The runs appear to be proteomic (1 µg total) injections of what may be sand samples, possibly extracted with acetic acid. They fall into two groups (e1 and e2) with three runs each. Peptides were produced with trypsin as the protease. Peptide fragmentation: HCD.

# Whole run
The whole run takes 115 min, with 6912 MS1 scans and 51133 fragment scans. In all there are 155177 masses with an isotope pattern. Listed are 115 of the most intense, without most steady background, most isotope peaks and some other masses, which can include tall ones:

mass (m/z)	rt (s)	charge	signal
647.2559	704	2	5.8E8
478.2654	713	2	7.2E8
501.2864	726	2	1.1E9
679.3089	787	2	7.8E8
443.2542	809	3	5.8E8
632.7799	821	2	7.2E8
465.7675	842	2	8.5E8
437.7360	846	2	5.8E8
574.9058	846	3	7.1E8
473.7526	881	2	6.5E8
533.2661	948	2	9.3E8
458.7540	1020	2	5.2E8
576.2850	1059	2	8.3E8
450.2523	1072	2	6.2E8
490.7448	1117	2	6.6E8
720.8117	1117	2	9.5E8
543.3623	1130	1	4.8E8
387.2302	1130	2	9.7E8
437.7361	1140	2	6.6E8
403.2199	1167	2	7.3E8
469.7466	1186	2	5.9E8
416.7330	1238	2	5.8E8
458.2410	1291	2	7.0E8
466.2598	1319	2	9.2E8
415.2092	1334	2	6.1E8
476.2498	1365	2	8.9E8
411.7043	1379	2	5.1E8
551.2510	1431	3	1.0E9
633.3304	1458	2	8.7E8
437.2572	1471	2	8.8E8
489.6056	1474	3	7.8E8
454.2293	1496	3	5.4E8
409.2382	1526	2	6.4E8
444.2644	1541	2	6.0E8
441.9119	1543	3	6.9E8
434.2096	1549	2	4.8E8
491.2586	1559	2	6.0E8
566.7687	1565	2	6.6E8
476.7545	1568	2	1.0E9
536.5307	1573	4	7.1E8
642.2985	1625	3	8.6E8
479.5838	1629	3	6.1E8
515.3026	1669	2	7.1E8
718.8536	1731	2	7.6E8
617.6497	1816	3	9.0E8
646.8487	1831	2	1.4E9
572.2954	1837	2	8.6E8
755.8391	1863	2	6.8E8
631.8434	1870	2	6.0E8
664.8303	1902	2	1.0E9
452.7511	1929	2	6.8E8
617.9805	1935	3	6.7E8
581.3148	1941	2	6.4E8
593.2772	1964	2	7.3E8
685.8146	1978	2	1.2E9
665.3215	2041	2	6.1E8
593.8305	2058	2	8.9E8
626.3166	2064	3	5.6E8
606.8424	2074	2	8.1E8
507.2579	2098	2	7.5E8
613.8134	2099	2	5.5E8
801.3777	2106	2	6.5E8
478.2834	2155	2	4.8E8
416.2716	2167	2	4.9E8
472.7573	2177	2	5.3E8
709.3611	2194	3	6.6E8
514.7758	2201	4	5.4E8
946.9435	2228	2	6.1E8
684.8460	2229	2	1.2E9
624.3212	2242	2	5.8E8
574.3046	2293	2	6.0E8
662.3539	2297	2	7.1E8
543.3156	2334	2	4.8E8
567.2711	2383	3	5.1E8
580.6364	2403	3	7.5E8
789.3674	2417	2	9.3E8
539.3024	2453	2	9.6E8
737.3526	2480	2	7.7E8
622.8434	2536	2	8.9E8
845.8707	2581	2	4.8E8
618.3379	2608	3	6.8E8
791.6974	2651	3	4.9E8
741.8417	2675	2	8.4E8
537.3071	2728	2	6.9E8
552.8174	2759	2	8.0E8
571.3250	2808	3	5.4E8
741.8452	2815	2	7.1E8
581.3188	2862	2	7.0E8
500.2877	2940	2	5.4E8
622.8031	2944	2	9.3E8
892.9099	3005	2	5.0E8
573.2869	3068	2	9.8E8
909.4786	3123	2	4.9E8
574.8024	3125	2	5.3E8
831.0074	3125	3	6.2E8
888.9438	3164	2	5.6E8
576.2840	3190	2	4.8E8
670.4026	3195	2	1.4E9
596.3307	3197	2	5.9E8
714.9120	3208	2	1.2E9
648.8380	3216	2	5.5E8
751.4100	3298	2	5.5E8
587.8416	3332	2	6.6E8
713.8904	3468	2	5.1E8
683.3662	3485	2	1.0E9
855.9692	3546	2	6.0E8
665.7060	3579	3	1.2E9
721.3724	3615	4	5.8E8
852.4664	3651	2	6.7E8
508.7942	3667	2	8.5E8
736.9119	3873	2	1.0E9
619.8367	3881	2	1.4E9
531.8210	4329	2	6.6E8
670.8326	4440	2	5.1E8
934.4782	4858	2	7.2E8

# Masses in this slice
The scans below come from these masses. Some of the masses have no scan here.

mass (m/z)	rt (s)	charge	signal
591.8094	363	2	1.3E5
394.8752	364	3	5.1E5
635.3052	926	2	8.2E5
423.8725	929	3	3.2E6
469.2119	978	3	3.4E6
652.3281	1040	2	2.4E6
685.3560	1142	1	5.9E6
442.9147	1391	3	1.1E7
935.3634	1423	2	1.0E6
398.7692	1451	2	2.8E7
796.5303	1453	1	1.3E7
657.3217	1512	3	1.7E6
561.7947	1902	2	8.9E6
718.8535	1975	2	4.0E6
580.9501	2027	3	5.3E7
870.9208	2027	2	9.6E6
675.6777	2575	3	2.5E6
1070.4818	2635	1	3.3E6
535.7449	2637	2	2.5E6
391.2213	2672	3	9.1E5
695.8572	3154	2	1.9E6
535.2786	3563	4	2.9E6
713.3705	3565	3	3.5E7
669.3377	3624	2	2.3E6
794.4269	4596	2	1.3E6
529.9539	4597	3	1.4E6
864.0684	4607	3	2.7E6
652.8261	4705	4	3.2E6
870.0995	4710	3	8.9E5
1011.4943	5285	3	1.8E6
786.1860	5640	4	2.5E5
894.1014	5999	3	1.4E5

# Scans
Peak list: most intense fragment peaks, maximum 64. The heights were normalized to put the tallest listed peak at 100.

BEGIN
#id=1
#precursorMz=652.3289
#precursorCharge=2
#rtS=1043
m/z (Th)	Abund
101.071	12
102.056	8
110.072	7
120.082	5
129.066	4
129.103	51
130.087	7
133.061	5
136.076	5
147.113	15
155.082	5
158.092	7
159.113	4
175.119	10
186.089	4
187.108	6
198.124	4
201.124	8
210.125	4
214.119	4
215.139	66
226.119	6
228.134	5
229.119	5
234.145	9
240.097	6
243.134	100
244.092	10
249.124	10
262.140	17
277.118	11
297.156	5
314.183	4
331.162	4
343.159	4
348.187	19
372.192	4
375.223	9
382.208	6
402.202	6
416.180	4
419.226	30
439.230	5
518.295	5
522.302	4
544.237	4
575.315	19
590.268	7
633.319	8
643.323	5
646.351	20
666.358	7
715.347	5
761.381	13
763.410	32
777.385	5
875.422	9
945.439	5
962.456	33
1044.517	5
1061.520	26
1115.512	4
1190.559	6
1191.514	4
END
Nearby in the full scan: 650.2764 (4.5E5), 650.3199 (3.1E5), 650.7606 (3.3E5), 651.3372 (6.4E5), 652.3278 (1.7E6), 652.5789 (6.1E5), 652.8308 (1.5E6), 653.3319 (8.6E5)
First choice: IEVSNDAGVANSK (confidence 0.99)
Fragment matches: 243.134 b2, 215.139 a2, 129.103 y1-H2O, 962.456 y10, 419.226 y4, 1061.520 y11, 646.351 y7, 575.315 y6, 348.187 y3, 147.113 y1, 761.381 y8, 101.071 internal AG-CO, 244.092 internal DAG, 234.145 y2, 875.422 y9, 102.056 immonium E, 201.124 internal EV-CO, 130.087 y1-NH3, 158.092 internal AN-CO, 1190.559 y12, 402.202 y4-NH3, 187.108 internal VS, 945.439 y10-NH3, 229.119 internal EV, 518.295 y5, 643.323 parent-H2O²⁺, 228.134 internal AGV, 331.162 y3-NH3, 159.113 internal VS-CO, 186.089 internal AN, 129.066 internal AG, 416.180 internal VSND, 372.192 y8-H2O²⁺, 343.159 internal DAGV

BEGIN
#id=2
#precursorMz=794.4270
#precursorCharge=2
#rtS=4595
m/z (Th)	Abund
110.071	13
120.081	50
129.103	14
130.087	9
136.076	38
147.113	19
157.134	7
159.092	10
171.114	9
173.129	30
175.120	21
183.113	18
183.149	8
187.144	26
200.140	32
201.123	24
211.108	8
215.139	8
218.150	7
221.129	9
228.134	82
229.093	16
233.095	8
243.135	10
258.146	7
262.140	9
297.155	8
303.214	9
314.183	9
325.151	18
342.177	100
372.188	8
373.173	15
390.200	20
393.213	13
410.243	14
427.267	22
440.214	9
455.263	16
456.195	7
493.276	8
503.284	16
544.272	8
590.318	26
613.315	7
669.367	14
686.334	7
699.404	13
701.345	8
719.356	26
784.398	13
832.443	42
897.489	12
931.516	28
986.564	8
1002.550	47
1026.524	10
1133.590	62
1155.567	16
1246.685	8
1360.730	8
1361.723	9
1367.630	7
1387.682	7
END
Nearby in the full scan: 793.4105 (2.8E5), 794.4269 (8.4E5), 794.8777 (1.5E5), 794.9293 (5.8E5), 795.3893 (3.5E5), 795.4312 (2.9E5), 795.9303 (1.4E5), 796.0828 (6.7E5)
First choice: LNNIMAVIESIQDK (confidence 0.99)
Fragment matches: 342.177 b3, 228.134 b2, 1133.590 y10, 1002.550 y9, 832.443 y7, 200.140 a2, 173.129 internal SI-CO, 931.516 y8, 719.356 y6, 590.318 y5, 201.123 internal SI, 427.267 a4, 390.200 y3, 147.113 y1, 325.151 b3-NH3, 183.113 internal SI-H2O, 229.093 internal NN, 455.263 b4, 503.284 y4, 373.173 y3-NH3, 129.103 y1-H2O, 243.135 internal IE, 130.087 y1-NH3, 171.114 internal AV, 262.140 y2, 314.183 a3, 1361.723 y12+i, 1246.685 y11, 215.139 internal IE-CO, 211.108 b2-NH3, 701.345 y6-H2O, 1360.730 y12, 372.188 y3-H2O

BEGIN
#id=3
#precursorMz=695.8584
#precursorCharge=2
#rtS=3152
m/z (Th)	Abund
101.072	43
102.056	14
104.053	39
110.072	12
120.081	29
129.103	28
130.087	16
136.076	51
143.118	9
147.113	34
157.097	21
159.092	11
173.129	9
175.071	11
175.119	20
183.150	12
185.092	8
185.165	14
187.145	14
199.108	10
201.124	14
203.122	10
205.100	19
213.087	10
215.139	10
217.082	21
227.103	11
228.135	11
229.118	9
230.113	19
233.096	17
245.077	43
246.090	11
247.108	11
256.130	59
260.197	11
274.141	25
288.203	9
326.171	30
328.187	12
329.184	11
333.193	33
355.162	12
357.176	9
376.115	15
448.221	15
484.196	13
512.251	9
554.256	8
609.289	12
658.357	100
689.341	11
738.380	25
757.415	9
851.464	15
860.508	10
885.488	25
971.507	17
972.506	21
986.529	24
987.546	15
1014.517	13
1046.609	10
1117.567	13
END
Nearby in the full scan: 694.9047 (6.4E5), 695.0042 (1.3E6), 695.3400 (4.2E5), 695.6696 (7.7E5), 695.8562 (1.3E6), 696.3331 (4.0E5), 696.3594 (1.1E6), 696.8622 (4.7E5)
First choice: SSVMTGAVPLDWK (confidence 0.99)
Fragment matches: 658.357 y5, 256.130 b3-H2O, 104.053 immonium M, 147.113 y1, 333.193 y2, 326.171 internal PLD, 129.103 y1-H2O, 885.488 y8, 274.141 b3, 986.529 y9, 230.113 internal TGA, 130.087 y1-NH3, 448.221 y3, 1117.567 y10, 329.184 internal TGAV, 228.135 internal GAV, 175.071 b2, 159.092 immonium W, 512.251 internal PLDW, 757.415 y6

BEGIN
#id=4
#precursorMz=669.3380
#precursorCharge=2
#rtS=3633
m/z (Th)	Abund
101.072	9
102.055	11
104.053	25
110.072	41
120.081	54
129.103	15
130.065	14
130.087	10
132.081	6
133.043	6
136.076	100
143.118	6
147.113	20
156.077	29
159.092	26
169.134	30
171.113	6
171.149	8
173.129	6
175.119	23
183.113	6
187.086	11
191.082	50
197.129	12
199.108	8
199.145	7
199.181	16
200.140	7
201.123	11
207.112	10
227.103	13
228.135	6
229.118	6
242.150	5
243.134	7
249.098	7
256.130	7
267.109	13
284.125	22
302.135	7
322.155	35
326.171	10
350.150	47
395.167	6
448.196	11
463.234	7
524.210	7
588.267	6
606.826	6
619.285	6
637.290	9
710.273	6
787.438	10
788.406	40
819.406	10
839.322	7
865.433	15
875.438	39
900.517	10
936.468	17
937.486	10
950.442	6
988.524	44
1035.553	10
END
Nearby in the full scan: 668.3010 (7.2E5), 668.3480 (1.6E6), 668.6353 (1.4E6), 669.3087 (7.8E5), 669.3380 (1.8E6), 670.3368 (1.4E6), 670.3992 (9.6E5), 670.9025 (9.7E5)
First choice: YWLSPATWASR (confidence 0.99)
Fragment matches: 136.076 immonium Y, 350.150 b2, 988.524 y9, 788.406 y7, 875.438 y8, 322.155 a2, 159.092 immonium W, 175.119 y1, 819.406 b7, 256.130 internal SPA, 463.234 b3

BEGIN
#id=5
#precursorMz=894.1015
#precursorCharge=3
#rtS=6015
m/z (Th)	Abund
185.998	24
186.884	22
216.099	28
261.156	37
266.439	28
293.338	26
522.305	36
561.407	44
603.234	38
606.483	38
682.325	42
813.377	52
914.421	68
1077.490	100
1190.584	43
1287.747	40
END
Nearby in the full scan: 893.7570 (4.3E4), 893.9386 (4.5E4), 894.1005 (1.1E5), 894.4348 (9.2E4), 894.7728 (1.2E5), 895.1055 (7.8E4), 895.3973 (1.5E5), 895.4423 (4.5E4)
First choice: AGSILIGTSPEFDMALYTMC[+57.0215]FLSR (confidence 0.90)
Fragment matches: 1077.490 y8, 914.421 y7, 813.377 y6, 1190.584 y9, 522.305 y4, 216.099 b3

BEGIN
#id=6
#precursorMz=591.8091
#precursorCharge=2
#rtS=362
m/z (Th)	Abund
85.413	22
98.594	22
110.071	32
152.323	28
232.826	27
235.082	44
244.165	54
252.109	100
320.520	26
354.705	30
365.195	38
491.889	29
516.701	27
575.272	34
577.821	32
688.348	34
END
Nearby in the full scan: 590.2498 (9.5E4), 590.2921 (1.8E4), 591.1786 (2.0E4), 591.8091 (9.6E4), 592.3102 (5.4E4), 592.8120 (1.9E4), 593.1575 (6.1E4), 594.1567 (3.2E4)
First choice: NHLHSVHNPK (confidence 0.90)
Fragment matches: 252.109 b2, 244.165 y2, 235.082 b2-NH3, 365.195 b3, 688.348 b6, 110.071 immonium H

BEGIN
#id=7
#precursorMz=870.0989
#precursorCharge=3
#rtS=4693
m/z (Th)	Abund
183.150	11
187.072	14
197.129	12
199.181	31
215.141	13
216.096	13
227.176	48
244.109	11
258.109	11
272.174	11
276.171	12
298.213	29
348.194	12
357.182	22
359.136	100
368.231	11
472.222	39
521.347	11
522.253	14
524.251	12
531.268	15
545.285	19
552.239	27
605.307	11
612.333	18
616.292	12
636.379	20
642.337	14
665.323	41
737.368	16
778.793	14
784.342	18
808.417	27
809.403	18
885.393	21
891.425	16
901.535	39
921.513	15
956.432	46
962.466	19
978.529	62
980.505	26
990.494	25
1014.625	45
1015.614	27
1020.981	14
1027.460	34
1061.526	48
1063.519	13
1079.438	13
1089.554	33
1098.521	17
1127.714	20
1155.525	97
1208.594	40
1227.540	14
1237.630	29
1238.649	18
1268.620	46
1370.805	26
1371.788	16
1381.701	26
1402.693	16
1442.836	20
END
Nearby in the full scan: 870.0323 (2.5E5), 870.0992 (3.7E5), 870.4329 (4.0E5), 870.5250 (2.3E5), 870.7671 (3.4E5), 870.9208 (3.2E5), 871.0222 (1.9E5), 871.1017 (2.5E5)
First choice: GELDHLPEVAFYMQGGIDDVFKK (confidence 0.99)
Fragment matches: 978.529 y9, 1061.526 b10, 665.323 b6, 1208.594 b11, 1089.554 y10-NH3, 1237.630 y11, 552.239 b5, 990.494 b9, 636.379 y5, 545.285 y10-NH3²⁺, 891.425 b8, 531.268 b10²⁺, 921.513 y8, 187.072 b2, 524.251 a5, 521.347 y4

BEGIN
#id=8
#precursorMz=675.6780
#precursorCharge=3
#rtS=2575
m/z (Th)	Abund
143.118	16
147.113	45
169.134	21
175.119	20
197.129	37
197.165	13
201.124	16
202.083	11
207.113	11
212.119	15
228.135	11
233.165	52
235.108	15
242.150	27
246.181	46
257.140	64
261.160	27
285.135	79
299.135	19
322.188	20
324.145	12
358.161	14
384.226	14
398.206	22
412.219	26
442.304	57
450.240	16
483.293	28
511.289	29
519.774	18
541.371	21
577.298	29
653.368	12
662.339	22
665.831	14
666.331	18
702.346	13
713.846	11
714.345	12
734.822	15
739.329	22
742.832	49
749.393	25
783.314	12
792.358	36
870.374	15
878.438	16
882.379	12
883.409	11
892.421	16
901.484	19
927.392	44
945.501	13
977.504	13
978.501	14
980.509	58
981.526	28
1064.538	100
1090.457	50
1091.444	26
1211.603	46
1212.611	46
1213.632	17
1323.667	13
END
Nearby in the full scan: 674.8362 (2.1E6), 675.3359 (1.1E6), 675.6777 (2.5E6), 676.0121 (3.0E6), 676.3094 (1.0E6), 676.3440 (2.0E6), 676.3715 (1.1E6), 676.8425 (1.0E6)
First choice: KLEDICPSTHNMDVPVVK (confidence 0.99)
Fragment matches: 442.304 y4, 742.832 b13²⁺, 246.181 y2, 147.113 y1, 792.358 b14²⁺, 662.339 y12²⁺, 541.371 y5, 901.484 y8, 519.774 y9²⁺, 892.421 y16²⁺, 358.161 internal LED, 702.346 b6, 1323.667 y12, 714.345 y13²⁺+i, 713.846 y13²⁺, 883.409 y16-H2O²⁺

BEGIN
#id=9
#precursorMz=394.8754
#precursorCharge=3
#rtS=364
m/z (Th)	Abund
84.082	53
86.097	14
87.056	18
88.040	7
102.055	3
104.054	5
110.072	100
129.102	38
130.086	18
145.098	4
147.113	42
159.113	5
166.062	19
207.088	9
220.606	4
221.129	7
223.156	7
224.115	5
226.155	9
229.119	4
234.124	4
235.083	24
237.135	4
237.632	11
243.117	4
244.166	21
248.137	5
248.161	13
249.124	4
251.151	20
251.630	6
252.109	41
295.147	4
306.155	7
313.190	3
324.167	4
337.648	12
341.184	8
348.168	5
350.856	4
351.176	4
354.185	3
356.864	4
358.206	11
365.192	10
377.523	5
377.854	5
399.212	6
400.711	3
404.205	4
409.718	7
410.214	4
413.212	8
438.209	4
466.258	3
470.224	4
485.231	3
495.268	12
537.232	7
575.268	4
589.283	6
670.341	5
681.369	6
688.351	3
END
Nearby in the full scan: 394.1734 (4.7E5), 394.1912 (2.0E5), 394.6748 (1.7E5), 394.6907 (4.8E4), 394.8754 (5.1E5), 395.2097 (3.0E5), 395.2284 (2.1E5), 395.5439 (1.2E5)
Same neutral mass as scan 6, in a different charge state and at about the same time. Shared peaks include scan 6's b2, b3, b6 and y2.
First choice: NHLHSVHNPK (confidence 0.99)
Fragment matches: 110.072 immonium H, 84.082 immonium K-NH3, 147.113 y1, 252.109 b2, 129.102 y1-H2O, 235.083 b2-NH3, 244.166 y2, 251.151 internal HL, 87.056 a1, 130.086 y1-NH3, 86.097 immonium L/I, 495.268 y4, 358.206 y3, 365.192 b3, 226.155 y2-H2O, 341.184 y6²⁺, 413.212 b7²⁺, 223.156 internal HL-CO, 306.155 internal HSV-H2O, 409.718 y7²⁺, 681.369 y6, 251.630 b4²⁺, 589.283 b5, 348.168 b3-NH3, 248.137 y4²⁺, 224.115 a2, 670.341 b6-H2O, 324.167 internal HSV, 351.176 internal VHN, 438.209 internal SVHN, 356.864 y9³⁺, 295.147 b5²⁺, 470.224 b8²⁺, 404.205 b7-H2O²⁺, 237.135 internal VH, 243.117 b4-NH3²⁺, 400.711 y7-H2O²⁺, 688.351 b6, 466.258 y8²⁺, 485.231 b4-NH3

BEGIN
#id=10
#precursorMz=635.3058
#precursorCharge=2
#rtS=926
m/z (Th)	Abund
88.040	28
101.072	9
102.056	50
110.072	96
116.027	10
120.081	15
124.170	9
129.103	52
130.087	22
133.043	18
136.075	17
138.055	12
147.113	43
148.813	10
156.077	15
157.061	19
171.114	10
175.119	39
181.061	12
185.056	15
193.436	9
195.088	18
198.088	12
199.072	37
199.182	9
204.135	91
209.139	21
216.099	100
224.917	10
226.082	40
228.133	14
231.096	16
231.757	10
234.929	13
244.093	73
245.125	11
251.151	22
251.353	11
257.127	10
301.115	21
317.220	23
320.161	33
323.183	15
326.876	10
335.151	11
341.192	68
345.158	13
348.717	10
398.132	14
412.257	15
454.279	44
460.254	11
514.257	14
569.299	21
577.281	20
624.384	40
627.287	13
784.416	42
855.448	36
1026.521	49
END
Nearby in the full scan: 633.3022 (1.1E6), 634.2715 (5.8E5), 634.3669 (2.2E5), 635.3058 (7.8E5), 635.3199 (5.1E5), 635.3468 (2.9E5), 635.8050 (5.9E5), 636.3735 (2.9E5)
First choice: NEGNAC[+57.0215]GILHGK (confidence 0.99)
Fragment matches: 216.099 a2, 110.072 immonium H, 204.135 y2, 244.093 b2, 341.192 y3, 129.103 y1-H2O, 102.056 immonium E, 1026.521 y10, 454.279 y4, 147.113 y1, 784.416 y7, 624.384 y6, 226.082 b2-H2O, 855.448 y8, 251.151 internal LH, 130.087 y1-NH3, 301.115 b3, 133.043 immonium C(cam), 195.088 internal HG, 323.183 y3-H2O, 398.132 b4-NH3, 171.114 internal GI

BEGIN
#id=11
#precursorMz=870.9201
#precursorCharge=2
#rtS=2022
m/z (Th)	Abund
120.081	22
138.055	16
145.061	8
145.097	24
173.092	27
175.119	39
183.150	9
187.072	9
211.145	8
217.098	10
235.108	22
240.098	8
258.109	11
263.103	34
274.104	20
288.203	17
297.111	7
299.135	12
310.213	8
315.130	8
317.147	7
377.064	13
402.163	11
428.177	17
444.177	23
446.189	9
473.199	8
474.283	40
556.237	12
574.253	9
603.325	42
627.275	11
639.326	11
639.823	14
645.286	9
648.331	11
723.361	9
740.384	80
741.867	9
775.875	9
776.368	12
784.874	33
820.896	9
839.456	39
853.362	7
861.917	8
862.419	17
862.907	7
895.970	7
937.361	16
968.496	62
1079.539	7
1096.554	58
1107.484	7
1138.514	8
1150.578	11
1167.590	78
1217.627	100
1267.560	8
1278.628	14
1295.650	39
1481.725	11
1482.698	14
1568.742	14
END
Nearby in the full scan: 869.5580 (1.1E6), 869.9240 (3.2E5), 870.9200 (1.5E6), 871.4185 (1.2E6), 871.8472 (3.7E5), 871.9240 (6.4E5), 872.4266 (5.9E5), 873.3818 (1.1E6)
First choice: TASGEQAQEVHEWIR (confidence 0.99)
Fragment matches: 740.384 y5, 1167.590 y9, 968.496 y7, 1096.554 y8, 603.325 y4, 474.283 y3, 839.456 y6, 175.119 y1, 1295.650 y10, 784.874 y13²⁺, 173.092 b2, 145.097 a2, 274.104 internal SGE, 428.177 b5-H2O, 288.203 y2, 1568.742 y13, 639.823 y10-NH3²⁺, 1278.628 y10-NH3, 299.135 b4-H2O, 776.368 y13-NH3²⁺, 556.237 b6-H2O, 639.326 y10-H2O²⁺, 1481.725 y12, 627.275 b7-H2O, 258.109 internal EQ, 402.163 internal SGEQ, 648.331 y10²⁺, 1150.578 y9-NH3, 446.189 b5, 574.253 b6, 775.875 y13-H2O²⁺, 187.072 internal GE, 645.286 b7, 723.361 y5-NH3, 145.061 internal SG, 1138.514 b11, 315.130 internal GEQ, 861.917 parent-H2O²⁺, 1267.560 b12, 240.098 internal EQ-H2O, 317.147 b4, 1079.539 y8-NH3

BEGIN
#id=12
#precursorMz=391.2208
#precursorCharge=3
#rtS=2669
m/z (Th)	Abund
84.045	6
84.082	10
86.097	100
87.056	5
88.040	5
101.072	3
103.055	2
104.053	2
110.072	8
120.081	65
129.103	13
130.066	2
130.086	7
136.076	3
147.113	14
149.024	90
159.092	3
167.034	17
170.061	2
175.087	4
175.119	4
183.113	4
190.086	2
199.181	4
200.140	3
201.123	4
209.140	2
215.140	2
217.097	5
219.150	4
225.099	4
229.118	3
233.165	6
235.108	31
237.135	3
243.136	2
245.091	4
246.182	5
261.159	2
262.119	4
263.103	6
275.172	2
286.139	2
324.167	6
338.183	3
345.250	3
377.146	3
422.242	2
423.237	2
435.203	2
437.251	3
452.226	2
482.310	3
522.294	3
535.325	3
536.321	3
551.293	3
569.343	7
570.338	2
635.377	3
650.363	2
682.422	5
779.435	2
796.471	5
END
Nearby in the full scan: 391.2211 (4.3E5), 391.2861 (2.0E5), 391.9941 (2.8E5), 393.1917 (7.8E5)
First choice: IDFNLSHVVK (confidence 0.99)
Fragment matches: 86.097 immonium L/I, 120.081 immonium F, 235.108 internal DF-CO, 147.113 y1, 129.103 y1-H2O, 84.082 immonium K-NH3, 110.072 immonium H, 130.086 y1-NH3, 569.343 y5, 263.103 internal DF, 324.167 internal SHV, 88.040 immonium D, 796.471 y7, 682.422 y6, 87.056 immonium N, 246.182 y2, 201.123 a2, 262.119 internal FN, 225.099 internal SH, 482.310 y4, 229.118 b2, 437.251 internal LSHV, 345.250 y3, 338.183 internal LSH, 237.135 internal HV, 377.146 internal DFN, 452.226 internal NLSH, 423.237 internal SHVV, 779.435 y7-NH3, 209.140 internal HV-CO

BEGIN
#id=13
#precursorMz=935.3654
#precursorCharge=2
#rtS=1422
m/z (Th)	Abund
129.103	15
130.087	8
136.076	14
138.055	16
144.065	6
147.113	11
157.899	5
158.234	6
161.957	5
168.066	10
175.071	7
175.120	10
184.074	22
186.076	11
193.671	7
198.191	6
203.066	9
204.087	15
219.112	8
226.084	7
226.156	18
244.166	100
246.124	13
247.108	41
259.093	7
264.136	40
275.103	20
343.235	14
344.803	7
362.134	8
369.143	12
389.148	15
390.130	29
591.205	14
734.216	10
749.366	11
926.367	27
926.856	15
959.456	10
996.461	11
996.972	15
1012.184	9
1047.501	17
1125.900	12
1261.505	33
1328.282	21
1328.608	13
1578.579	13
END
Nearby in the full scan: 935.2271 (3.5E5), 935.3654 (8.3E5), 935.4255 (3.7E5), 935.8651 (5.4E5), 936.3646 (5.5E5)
First choice: QYDSDGDDDEEEEVPK (confidence 0.90)
Fragment matches: 244.166 y2, 264.136 a2, 1261.505 y11, 390.130 b3-NH3, 926.367 parent-H2O²⁺, 275.103 b2-NH3, 226.156 y2-H2O, 926.856 parent-NH3²⁺, 129.103 y1-H2O, 389.148 b3-H2O, 136.076 immonium Y, 343.235 y3, 591.205 b5-H2O, 1578.579 y14, 147.113 y1, 203.066 internal DS, 130.087 y1-NH3, 175.071 internal DS-CO, 259.093 internal EE

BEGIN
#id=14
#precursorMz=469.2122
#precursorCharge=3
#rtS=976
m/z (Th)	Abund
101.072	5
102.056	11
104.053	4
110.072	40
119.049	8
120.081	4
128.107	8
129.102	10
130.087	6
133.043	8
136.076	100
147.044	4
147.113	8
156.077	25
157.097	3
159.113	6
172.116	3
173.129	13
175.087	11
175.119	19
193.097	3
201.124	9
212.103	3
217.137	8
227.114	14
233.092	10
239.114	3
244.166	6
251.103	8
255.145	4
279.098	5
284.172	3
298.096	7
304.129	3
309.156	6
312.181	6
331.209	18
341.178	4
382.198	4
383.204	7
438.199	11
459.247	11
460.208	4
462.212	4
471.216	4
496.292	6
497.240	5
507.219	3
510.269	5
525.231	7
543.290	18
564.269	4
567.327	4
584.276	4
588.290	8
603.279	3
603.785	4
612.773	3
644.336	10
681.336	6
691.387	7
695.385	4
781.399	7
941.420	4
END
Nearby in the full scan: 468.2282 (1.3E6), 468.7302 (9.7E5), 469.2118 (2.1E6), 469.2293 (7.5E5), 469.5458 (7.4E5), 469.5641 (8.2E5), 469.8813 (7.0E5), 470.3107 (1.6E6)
First choice: YDSVC[+57.0215]HTPDGVR (confidence 0.99)
Fragment matches: 136.076 immonium Y, 110.072 immonium H, 175.119 y1, 331.209 y3, 543.290 y5, 644.336 y6, 129.102 internal GV-CO, 251.103 a2, 133.043 immonium C(cam), 298.096 internal C[+57.0215]H, 781.399 y7, 279.098 b2, 941.420 y8, 462.212 y8-H2O²⁺, 471.216 y8²⁺, 382.198 y7-H2O²⁺, 564.269 y10²⁺, 157.097 internal GV, 612.773 y11-H2O²⁺, 239.114 internal HT

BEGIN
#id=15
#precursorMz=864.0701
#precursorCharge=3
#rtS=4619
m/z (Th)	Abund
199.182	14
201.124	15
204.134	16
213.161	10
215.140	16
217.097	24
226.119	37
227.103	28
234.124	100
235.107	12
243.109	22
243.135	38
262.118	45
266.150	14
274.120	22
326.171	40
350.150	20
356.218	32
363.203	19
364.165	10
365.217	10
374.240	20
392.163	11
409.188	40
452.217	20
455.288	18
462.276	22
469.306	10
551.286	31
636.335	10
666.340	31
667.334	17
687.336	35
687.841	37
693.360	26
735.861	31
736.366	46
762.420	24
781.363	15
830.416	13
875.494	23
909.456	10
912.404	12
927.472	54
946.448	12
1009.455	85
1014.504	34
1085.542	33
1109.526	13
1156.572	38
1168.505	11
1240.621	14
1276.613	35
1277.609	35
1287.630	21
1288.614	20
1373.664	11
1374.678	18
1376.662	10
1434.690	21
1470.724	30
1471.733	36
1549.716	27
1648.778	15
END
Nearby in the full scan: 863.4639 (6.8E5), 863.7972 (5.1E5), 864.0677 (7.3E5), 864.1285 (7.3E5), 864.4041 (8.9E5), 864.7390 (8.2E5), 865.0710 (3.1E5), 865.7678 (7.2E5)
First choice: NFFSGFGGQVDFMAASPHGFDGLGK (confidence 0.99)
Fragment matches: 234.124 a2, 927.472 y9, 262.118 b2, 409.188 b3, 1156.572 y12, 1014.504 y10, 1085.542 y11, 1549.716 y15, 693.360 y7, 274.120 internal MAA, 243.109 internal GGQ, 1287.630 y13, 1434.690 y14, 374.240 y4, 204.134 y2, 1648.778 y16, 830.416 y8, 392.163 b3-NH3, 909.456 y9-H2O, 636.335 y6

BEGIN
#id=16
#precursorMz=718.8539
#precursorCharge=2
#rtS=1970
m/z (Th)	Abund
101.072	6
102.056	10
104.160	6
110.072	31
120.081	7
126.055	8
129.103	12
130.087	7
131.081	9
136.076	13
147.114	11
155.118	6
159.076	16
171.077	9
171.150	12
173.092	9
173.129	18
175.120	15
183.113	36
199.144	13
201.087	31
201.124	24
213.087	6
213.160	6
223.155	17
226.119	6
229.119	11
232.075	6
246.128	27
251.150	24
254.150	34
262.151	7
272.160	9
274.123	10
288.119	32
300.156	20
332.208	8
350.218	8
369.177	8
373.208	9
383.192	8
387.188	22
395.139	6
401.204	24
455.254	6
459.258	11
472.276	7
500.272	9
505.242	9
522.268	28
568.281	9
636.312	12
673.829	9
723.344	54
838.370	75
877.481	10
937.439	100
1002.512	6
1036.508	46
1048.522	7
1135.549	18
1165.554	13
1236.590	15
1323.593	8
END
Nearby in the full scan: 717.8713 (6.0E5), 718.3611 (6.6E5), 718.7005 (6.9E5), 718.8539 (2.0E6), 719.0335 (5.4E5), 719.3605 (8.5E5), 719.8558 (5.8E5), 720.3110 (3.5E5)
First choice: LSAEVVDSNPYSR (confidence 0.99)
Fragment matches: 937.439 y8, 838.370 y7, 723.344 y6, 1036.508 y9, 183.113 b2-H2O, 254.150 b3-H2O, 288.119 internal SAE, 201.087 internal AE, 522.268 y4, 201.124 b2, 401.204 b4, 387.188 internal SAEV, 300.156 internal AEV, 173.129 a2, 159.076 internal SA, 175.120 y1, 1236.590 y11, 199.144 internal VV, 136.076 immonium Y, 1165.554 y10, 171.150 internal VV-CO, 636.312 y5, 229.119 internal EV, 102.056 immonium E, 505.242 y4-NH3, 173.092 internal AE-CO, 131.081 internal SA-CO, 272.160 b3, 500.272 b5, 373.208 a4, 383.192 b4-H2O, 472.276 a5, 262.151 y2

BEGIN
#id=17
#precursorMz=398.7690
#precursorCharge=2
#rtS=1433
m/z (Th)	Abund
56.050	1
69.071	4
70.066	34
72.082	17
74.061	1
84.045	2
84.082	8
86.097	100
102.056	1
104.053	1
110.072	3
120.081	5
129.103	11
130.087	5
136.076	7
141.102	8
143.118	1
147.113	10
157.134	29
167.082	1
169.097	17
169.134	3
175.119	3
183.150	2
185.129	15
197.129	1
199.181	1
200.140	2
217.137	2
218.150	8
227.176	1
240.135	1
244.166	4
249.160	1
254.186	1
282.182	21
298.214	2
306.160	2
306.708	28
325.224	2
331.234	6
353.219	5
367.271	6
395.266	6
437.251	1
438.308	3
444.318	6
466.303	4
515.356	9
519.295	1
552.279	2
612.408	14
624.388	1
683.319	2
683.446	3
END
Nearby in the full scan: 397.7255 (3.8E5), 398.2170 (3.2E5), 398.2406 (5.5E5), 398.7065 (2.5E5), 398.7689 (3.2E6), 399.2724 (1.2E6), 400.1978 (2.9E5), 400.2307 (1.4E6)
First choice: IAPALIAK (confidence 0.99)
Fragment matches: 86.097 immonium L/I, 70.066 immonium P, 157.134 a2, 306.708 y6²⁺, 282.182 b3, 169.097 internal AP, 185.129 b2, 612.408 y6, 129.103 y1-H2O, 147.113 y1, 515.356 y5, 218.150 y2, 84.082 immonium K-NH3, 141.102 internal AP-CO, 444.318 y4, 331.234 y3, 395.266 internal PALI, 353.219 b4, 130.087 y1-NH3, 466.303 b5, 438.308 a5, 683.446 y7, 298.214 internal ALI, 200.140 y2-H2O, 325.224 a4, 240.135 internal APA, 199.181 internal LI-CO, 227.176 internal LI, 254.186 a3

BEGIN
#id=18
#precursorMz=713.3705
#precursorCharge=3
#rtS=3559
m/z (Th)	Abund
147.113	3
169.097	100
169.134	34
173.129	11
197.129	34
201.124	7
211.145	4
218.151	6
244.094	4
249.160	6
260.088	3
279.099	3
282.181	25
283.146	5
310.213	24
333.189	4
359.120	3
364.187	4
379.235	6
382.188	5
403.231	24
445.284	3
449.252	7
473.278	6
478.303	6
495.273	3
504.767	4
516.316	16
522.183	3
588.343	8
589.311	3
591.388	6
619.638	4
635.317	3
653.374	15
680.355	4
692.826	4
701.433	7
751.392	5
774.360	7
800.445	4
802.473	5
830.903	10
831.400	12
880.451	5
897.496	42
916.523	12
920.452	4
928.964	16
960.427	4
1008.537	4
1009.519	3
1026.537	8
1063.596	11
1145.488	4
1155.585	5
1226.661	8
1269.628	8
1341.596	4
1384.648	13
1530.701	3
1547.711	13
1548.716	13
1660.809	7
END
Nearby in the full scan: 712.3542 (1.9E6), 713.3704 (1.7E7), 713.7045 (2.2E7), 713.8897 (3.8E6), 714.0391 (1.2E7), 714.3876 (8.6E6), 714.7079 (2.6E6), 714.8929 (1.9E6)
First choice: PALPVLYDNEEPFHIGQAK (confidence 0.99)
Fragment matches: 169.097 b2, 897.496 y8, 169.134 internal PV-CO, 197.129 internal PV, 282.181 b3, 310.213 internal LPV, 403.231 y4, 516.316 y5, 928.964 y16²⁺, 653.374 y6, 1548.716 y13+i, 1547.711 y13, 1384.648 y12, 831.400 y14²⁺+i, 830.903 y14²⁺, 1026.537 y9, 1269.628 y11, 1660.809 y14, 201.124 y2-NH3, 449.252 y8²⁺, 774.360 y13²⁺, 591.388 b6, 379.235 b4, 218.151 y2, 478.303 b5, 473.278 internal PVLY, 1155.585 y10, 382.188 internal PFH, 211.145 internal LP, 692.826 y12²⁺, 680.355 internal PFHIGQ, 1008.537 y9-H2O, 920.452 y16-NH3²⁺, 800.445 y7, 504.767 y9-H2O²⁺, 244.094 internal NE, 1009.519 y9-NH3, 1530.701 y13-NH3, 522.183 internal YDNE, 147.113 y1, 635.317 y11²⁺, 359.120 internal DNE, 279.099 internal YD, 495.273 internal PFHI

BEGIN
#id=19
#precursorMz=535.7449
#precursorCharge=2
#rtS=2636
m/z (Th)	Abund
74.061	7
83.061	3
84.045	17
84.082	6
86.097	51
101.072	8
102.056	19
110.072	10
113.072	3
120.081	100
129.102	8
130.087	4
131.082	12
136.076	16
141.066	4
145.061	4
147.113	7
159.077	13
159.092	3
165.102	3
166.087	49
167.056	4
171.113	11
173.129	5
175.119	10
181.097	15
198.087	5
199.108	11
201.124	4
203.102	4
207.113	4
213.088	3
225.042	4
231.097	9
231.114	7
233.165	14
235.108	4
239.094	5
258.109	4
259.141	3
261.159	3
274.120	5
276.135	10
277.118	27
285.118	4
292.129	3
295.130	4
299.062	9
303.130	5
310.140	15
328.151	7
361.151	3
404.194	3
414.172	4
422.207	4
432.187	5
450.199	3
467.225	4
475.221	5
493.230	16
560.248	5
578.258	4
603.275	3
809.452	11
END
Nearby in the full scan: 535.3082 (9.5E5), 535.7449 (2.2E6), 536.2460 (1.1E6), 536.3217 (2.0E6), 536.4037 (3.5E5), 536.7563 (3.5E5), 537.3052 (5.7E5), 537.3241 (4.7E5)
First choice: ASGSFQPTEF (confidence 0.99)
Fragment matches: 120.081 immonium F, 166.087 y1, 277.118 y2-H2O, 102.056 immonium E, 84.045 immonium E-H2O, 493.230 y4, 181.097 internal PT-H2O, 310.140 internal PTE-H2O, 159.077 b2, 131.082 a2, 199.108 internal PT, 171.113 internal PT-CO, 276.135 internal FQ, 231.097 internal TE, 101.072 immonium Q, 328.151 internal PTE, 74.061 immonium T, 560.248 b6-H2O, 303.130 b4, 198.087 b3-H2O, 475.221 y4-H2O, 274.120 internal GSF-H2O, 432.187 b5-H2O, 207.113 internal SF-CO, 285.118 b4-H2O, 203.102 internal TE-CO, 145.061 internal SG, 295.130 y2, 235.108 internal SF, 578.258 b6, 422.207 a5, 141.066 b2-H2O, 213.088 internal TE-H2O, 603.275 y5-H2O, 450.199 b5, 292.129 internal GSF

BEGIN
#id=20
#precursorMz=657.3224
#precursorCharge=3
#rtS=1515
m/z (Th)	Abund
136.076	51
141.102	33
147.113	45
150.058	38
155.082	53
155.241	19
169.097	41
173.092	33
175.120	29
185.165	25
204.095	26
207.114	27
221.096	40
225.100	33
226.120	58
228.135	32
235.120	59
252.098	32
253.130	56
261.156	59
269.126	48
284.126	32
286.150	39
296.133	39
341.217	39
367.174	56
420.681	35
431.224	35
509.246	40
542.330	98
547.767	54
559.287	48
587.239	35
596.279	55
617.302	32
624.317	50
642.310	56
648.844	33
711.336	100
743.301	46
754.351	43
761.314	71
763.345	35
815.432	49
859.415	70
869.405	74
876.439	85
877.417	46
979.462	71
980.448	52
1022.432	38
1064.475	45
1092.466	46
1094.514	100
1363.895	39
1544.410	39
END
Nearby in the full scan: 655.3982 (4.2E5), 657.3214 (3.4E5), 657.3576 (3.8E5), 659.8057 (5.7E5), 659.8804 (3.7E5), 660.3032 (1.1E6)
First choice: GPNQAASHLPQSASGSNIHP (confidence 0.90)
Fragment matches: 1094.514 y11, 711.336 y7, 876.439 b9, 869.405 y9, 979.462 y10-H2O, 859.415 b18²⁺, 235.120 y2-H2O, 253.130 y2, 367.174 internal AASH, 547.767 y11²⁺, 155.082 b2, 980.448 y10-NH3, 624.317 y6, 269.126 b3, 763.345 b8, 252.098 b3-NH3

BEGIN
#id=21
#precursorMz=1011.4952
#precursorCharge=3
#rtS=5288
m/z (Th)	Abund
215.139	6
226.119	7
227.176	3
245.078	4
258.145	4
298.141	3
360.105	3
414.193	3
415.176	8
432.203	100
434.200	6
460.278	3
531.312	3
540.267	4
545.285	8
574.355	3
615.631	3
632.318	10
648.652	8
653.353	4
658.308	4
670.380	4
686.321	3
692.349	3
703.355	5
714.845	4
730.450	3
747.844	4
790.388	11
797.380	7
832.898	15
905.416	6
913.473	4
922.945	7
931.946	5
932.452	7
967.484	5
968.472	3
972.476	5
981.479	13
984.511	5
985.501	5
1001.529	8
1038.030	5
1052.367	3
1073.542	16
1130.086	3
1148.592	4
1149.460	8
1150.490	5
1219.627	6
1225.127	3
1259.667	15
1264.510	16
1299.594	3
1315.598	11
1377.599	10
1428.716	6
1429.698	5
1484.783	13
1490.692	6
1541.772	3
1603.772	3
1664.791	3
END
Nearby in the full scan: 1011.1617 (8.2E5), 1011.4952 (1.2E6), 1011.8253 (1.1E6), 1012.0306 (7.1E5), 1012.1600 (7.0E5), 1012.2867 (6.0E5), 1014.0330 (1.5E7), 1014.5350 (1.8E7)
First choice: TLIDNINEASDEILLLDDEDSASIPC[+57.0215]R as its M+1 isotope (confidence 0.90)
Fragment matches: 432.203 y3, 1264.510 y11, 790.388 y7, 1315.598 b12, 632.318 y5, 1377.599 y12, 545.285 y4, 415.176 y3-NH3, 905.416 y8, 215.139 b2, 1490.692 y13, 984.511 b9, 967.484 b9-NH3, 703.355 y6, 653.353 b6-NH3, 913.473 b8, 540.267 b5-NH3, 670.380 b6, 245.078 internal DE, 1541.772 b14, 227.176 internal LI, 1603.772 y14, 686.321 y6-NH3, 414.193 y3-H2O, 360.105 internal DDE

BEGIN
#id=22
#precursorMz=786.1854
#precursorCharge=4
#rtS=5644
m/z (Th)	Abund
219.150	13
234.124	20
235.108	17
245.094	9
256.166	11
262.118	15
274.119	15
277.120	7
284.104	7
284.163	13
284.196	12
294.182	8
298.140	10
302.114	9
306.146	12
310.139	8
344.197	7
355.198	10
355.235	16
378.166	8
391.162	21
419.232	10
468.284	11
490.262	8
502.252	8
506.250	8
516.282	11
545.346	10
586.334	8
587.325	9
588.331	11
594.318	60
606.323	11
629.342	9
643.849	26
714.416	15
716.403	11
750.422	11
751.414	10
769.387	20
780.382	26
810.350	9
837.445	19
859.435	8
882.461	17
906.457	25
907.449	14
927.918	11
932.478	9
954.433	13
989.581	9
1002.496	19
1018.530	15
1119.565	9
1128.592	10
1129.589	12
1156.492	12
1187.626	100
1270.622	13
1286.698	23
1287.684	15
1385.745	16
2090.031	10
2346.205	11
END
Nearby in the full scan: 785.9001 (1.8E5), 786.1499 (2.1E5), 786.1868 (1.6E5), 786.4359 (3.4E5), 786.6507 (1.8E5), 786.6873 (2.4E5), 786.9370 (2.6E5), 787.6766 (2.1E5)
First choice: VFPVSAISPTEPIYAAIVVPAIHYTMGGLK (confidence 0.90)
Fragment matches: 1187.626 y11, 594.318 y11²⁺, 643.849 y12²⁺, 906.457 y8, 1286.698 y12, 769.387 y7, 1002.496 y9-NH3, 1385.745 y13, 355.235 internal AAIV, 714.416 b7, 219.150 a2, 1129.589 b11+i, 284.196 internal AIV, 306.146 internal YAA, 256.166 internal AAI, 516.282 internal PIYAA, 606.323 y6, 468.284 internal PVSAI, 355.198 internal PVSA, 1128.592 b11, 344.197 b3

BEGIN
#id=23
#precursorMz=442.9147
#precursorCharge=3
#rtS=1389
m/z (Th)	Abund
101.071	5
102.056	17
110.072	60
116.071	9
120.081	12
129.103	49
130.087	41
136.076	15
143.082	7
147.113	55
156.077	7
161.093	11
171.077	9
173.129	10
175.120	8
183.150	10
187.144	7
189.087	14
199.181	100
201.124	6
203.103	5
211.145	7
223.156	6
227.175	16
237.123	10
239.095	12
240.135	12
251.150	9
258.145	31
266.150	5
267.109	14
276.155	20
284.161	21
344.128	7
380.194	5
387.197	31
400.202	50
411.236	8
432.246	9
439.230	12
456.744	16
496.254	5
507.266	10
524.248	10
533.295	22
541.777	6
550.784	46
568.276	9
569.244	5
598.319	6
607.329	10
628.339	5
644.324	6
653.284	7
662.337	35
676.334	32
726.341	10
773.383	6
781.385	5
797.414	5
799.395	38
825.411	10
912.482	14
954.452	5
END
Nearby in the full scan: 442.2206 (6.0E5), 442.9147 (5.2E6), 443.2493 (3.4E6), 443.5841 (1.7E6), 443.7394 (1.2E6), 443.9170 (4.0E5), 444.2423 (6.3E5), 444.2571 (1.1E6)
First choice: LLSTLHETGVEK (confidence 0.99)
Fragment matches: 199.181 a2, 110.072 immonium H, 147.113 y1, 400.202 y7²⁺, 129.103 y1-H2O, 550.784 y10²⁺, 130.087 y1-NH3, 799.395 y7, 662.337 y6, 258.145 y2-H2O, 533.295 y5, 276.155 y2, 102.056 immonium E, 227.175 b2, 456.744 y8²⁺, 267.109 internal HE, 912.482 y8, 189.087 internal ST, 439.230 internal STLH, 161.093 internal ST-CO, 607.329 y11²⁺, 173.129 internal LS-CO, 507.266 y9²⁺, 251.150 internal LH, 432.246 y4, 171.077 internal ST-H2O, 541.777 y10-H2O²⁺, 201.124 internal LS, 598.319 y11-H2O²⁺, 644.324 y6-H2O, 223.156 internal LH-CO, 380.194 internal LHE, 781.385 y7-H2O

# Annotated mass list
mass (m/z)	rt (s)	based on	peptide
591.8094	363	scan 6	NHLHSVHNPK
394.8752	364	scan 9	NHLHSVHNPK
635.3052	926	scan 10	NEGNAC[+57.0215]GILHGK
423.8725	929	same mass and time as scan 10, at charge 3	NEGNAC[+57.0215]GILHGK
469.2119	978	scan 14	YDSVC[+57.0215]HTPDGVR
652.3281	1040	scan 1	IEVSNDAGVANSK
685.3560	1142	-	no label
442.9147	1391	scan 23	LLSTLHETGVEK
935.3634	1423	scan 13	QYDSDGDDDEEEEVPK
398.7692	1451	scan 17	IAPALIAK
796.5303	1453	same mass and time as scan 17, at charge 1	IAPALIAK
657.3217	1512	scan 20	GPNQAASHLPQSASGSNIHP
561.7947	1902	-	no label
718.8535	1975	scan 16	LSAEVVDSNPYSR
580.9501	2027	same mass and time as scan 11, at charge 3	TASGEQAQEVHEWIR
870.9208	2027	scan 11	TASGEQAQEVHEWIR
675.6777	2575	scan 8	KLEDICPSTHNMDVPVVK
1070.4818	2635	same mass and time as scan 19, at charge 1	ASGSFQPTEF
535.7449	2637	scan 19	ASGSFQPTEF
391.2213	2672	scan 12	IDFNLSHVVK
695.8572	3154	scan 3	SSVMTGAVPLDWK
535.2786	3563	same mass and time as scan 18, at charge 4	PALPVLYDNEEPFHIGQAK
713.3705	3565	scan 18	PALPVLYDNEEPFHIGQAK
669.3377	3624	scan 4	YWLSPATWASR
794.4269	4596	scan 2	LNNIMAVIESIQDK
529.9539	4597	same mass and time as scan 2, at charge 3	LNNIMAVIESIQDK
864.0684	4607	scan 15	NFFSGFGGQVDFMAASPHGFDGLGK
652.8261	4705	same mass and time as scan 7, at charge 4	GELDHLPEVAFYMQGGIDDVFKK
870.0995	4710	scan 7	GELDHLPEVAFYMQGGIDDVFKK
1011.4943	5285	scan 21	TLIDNINEASDEILLLDDEDSASIPC[+57.0215]R as its M+1 isotope
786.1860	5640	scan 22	VFPVSAISPTEPIYAAIVVPAIHYTMGGLK
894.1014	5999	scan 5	AGSILIGTSPEFDMALYTMC[+57.0215]FLSR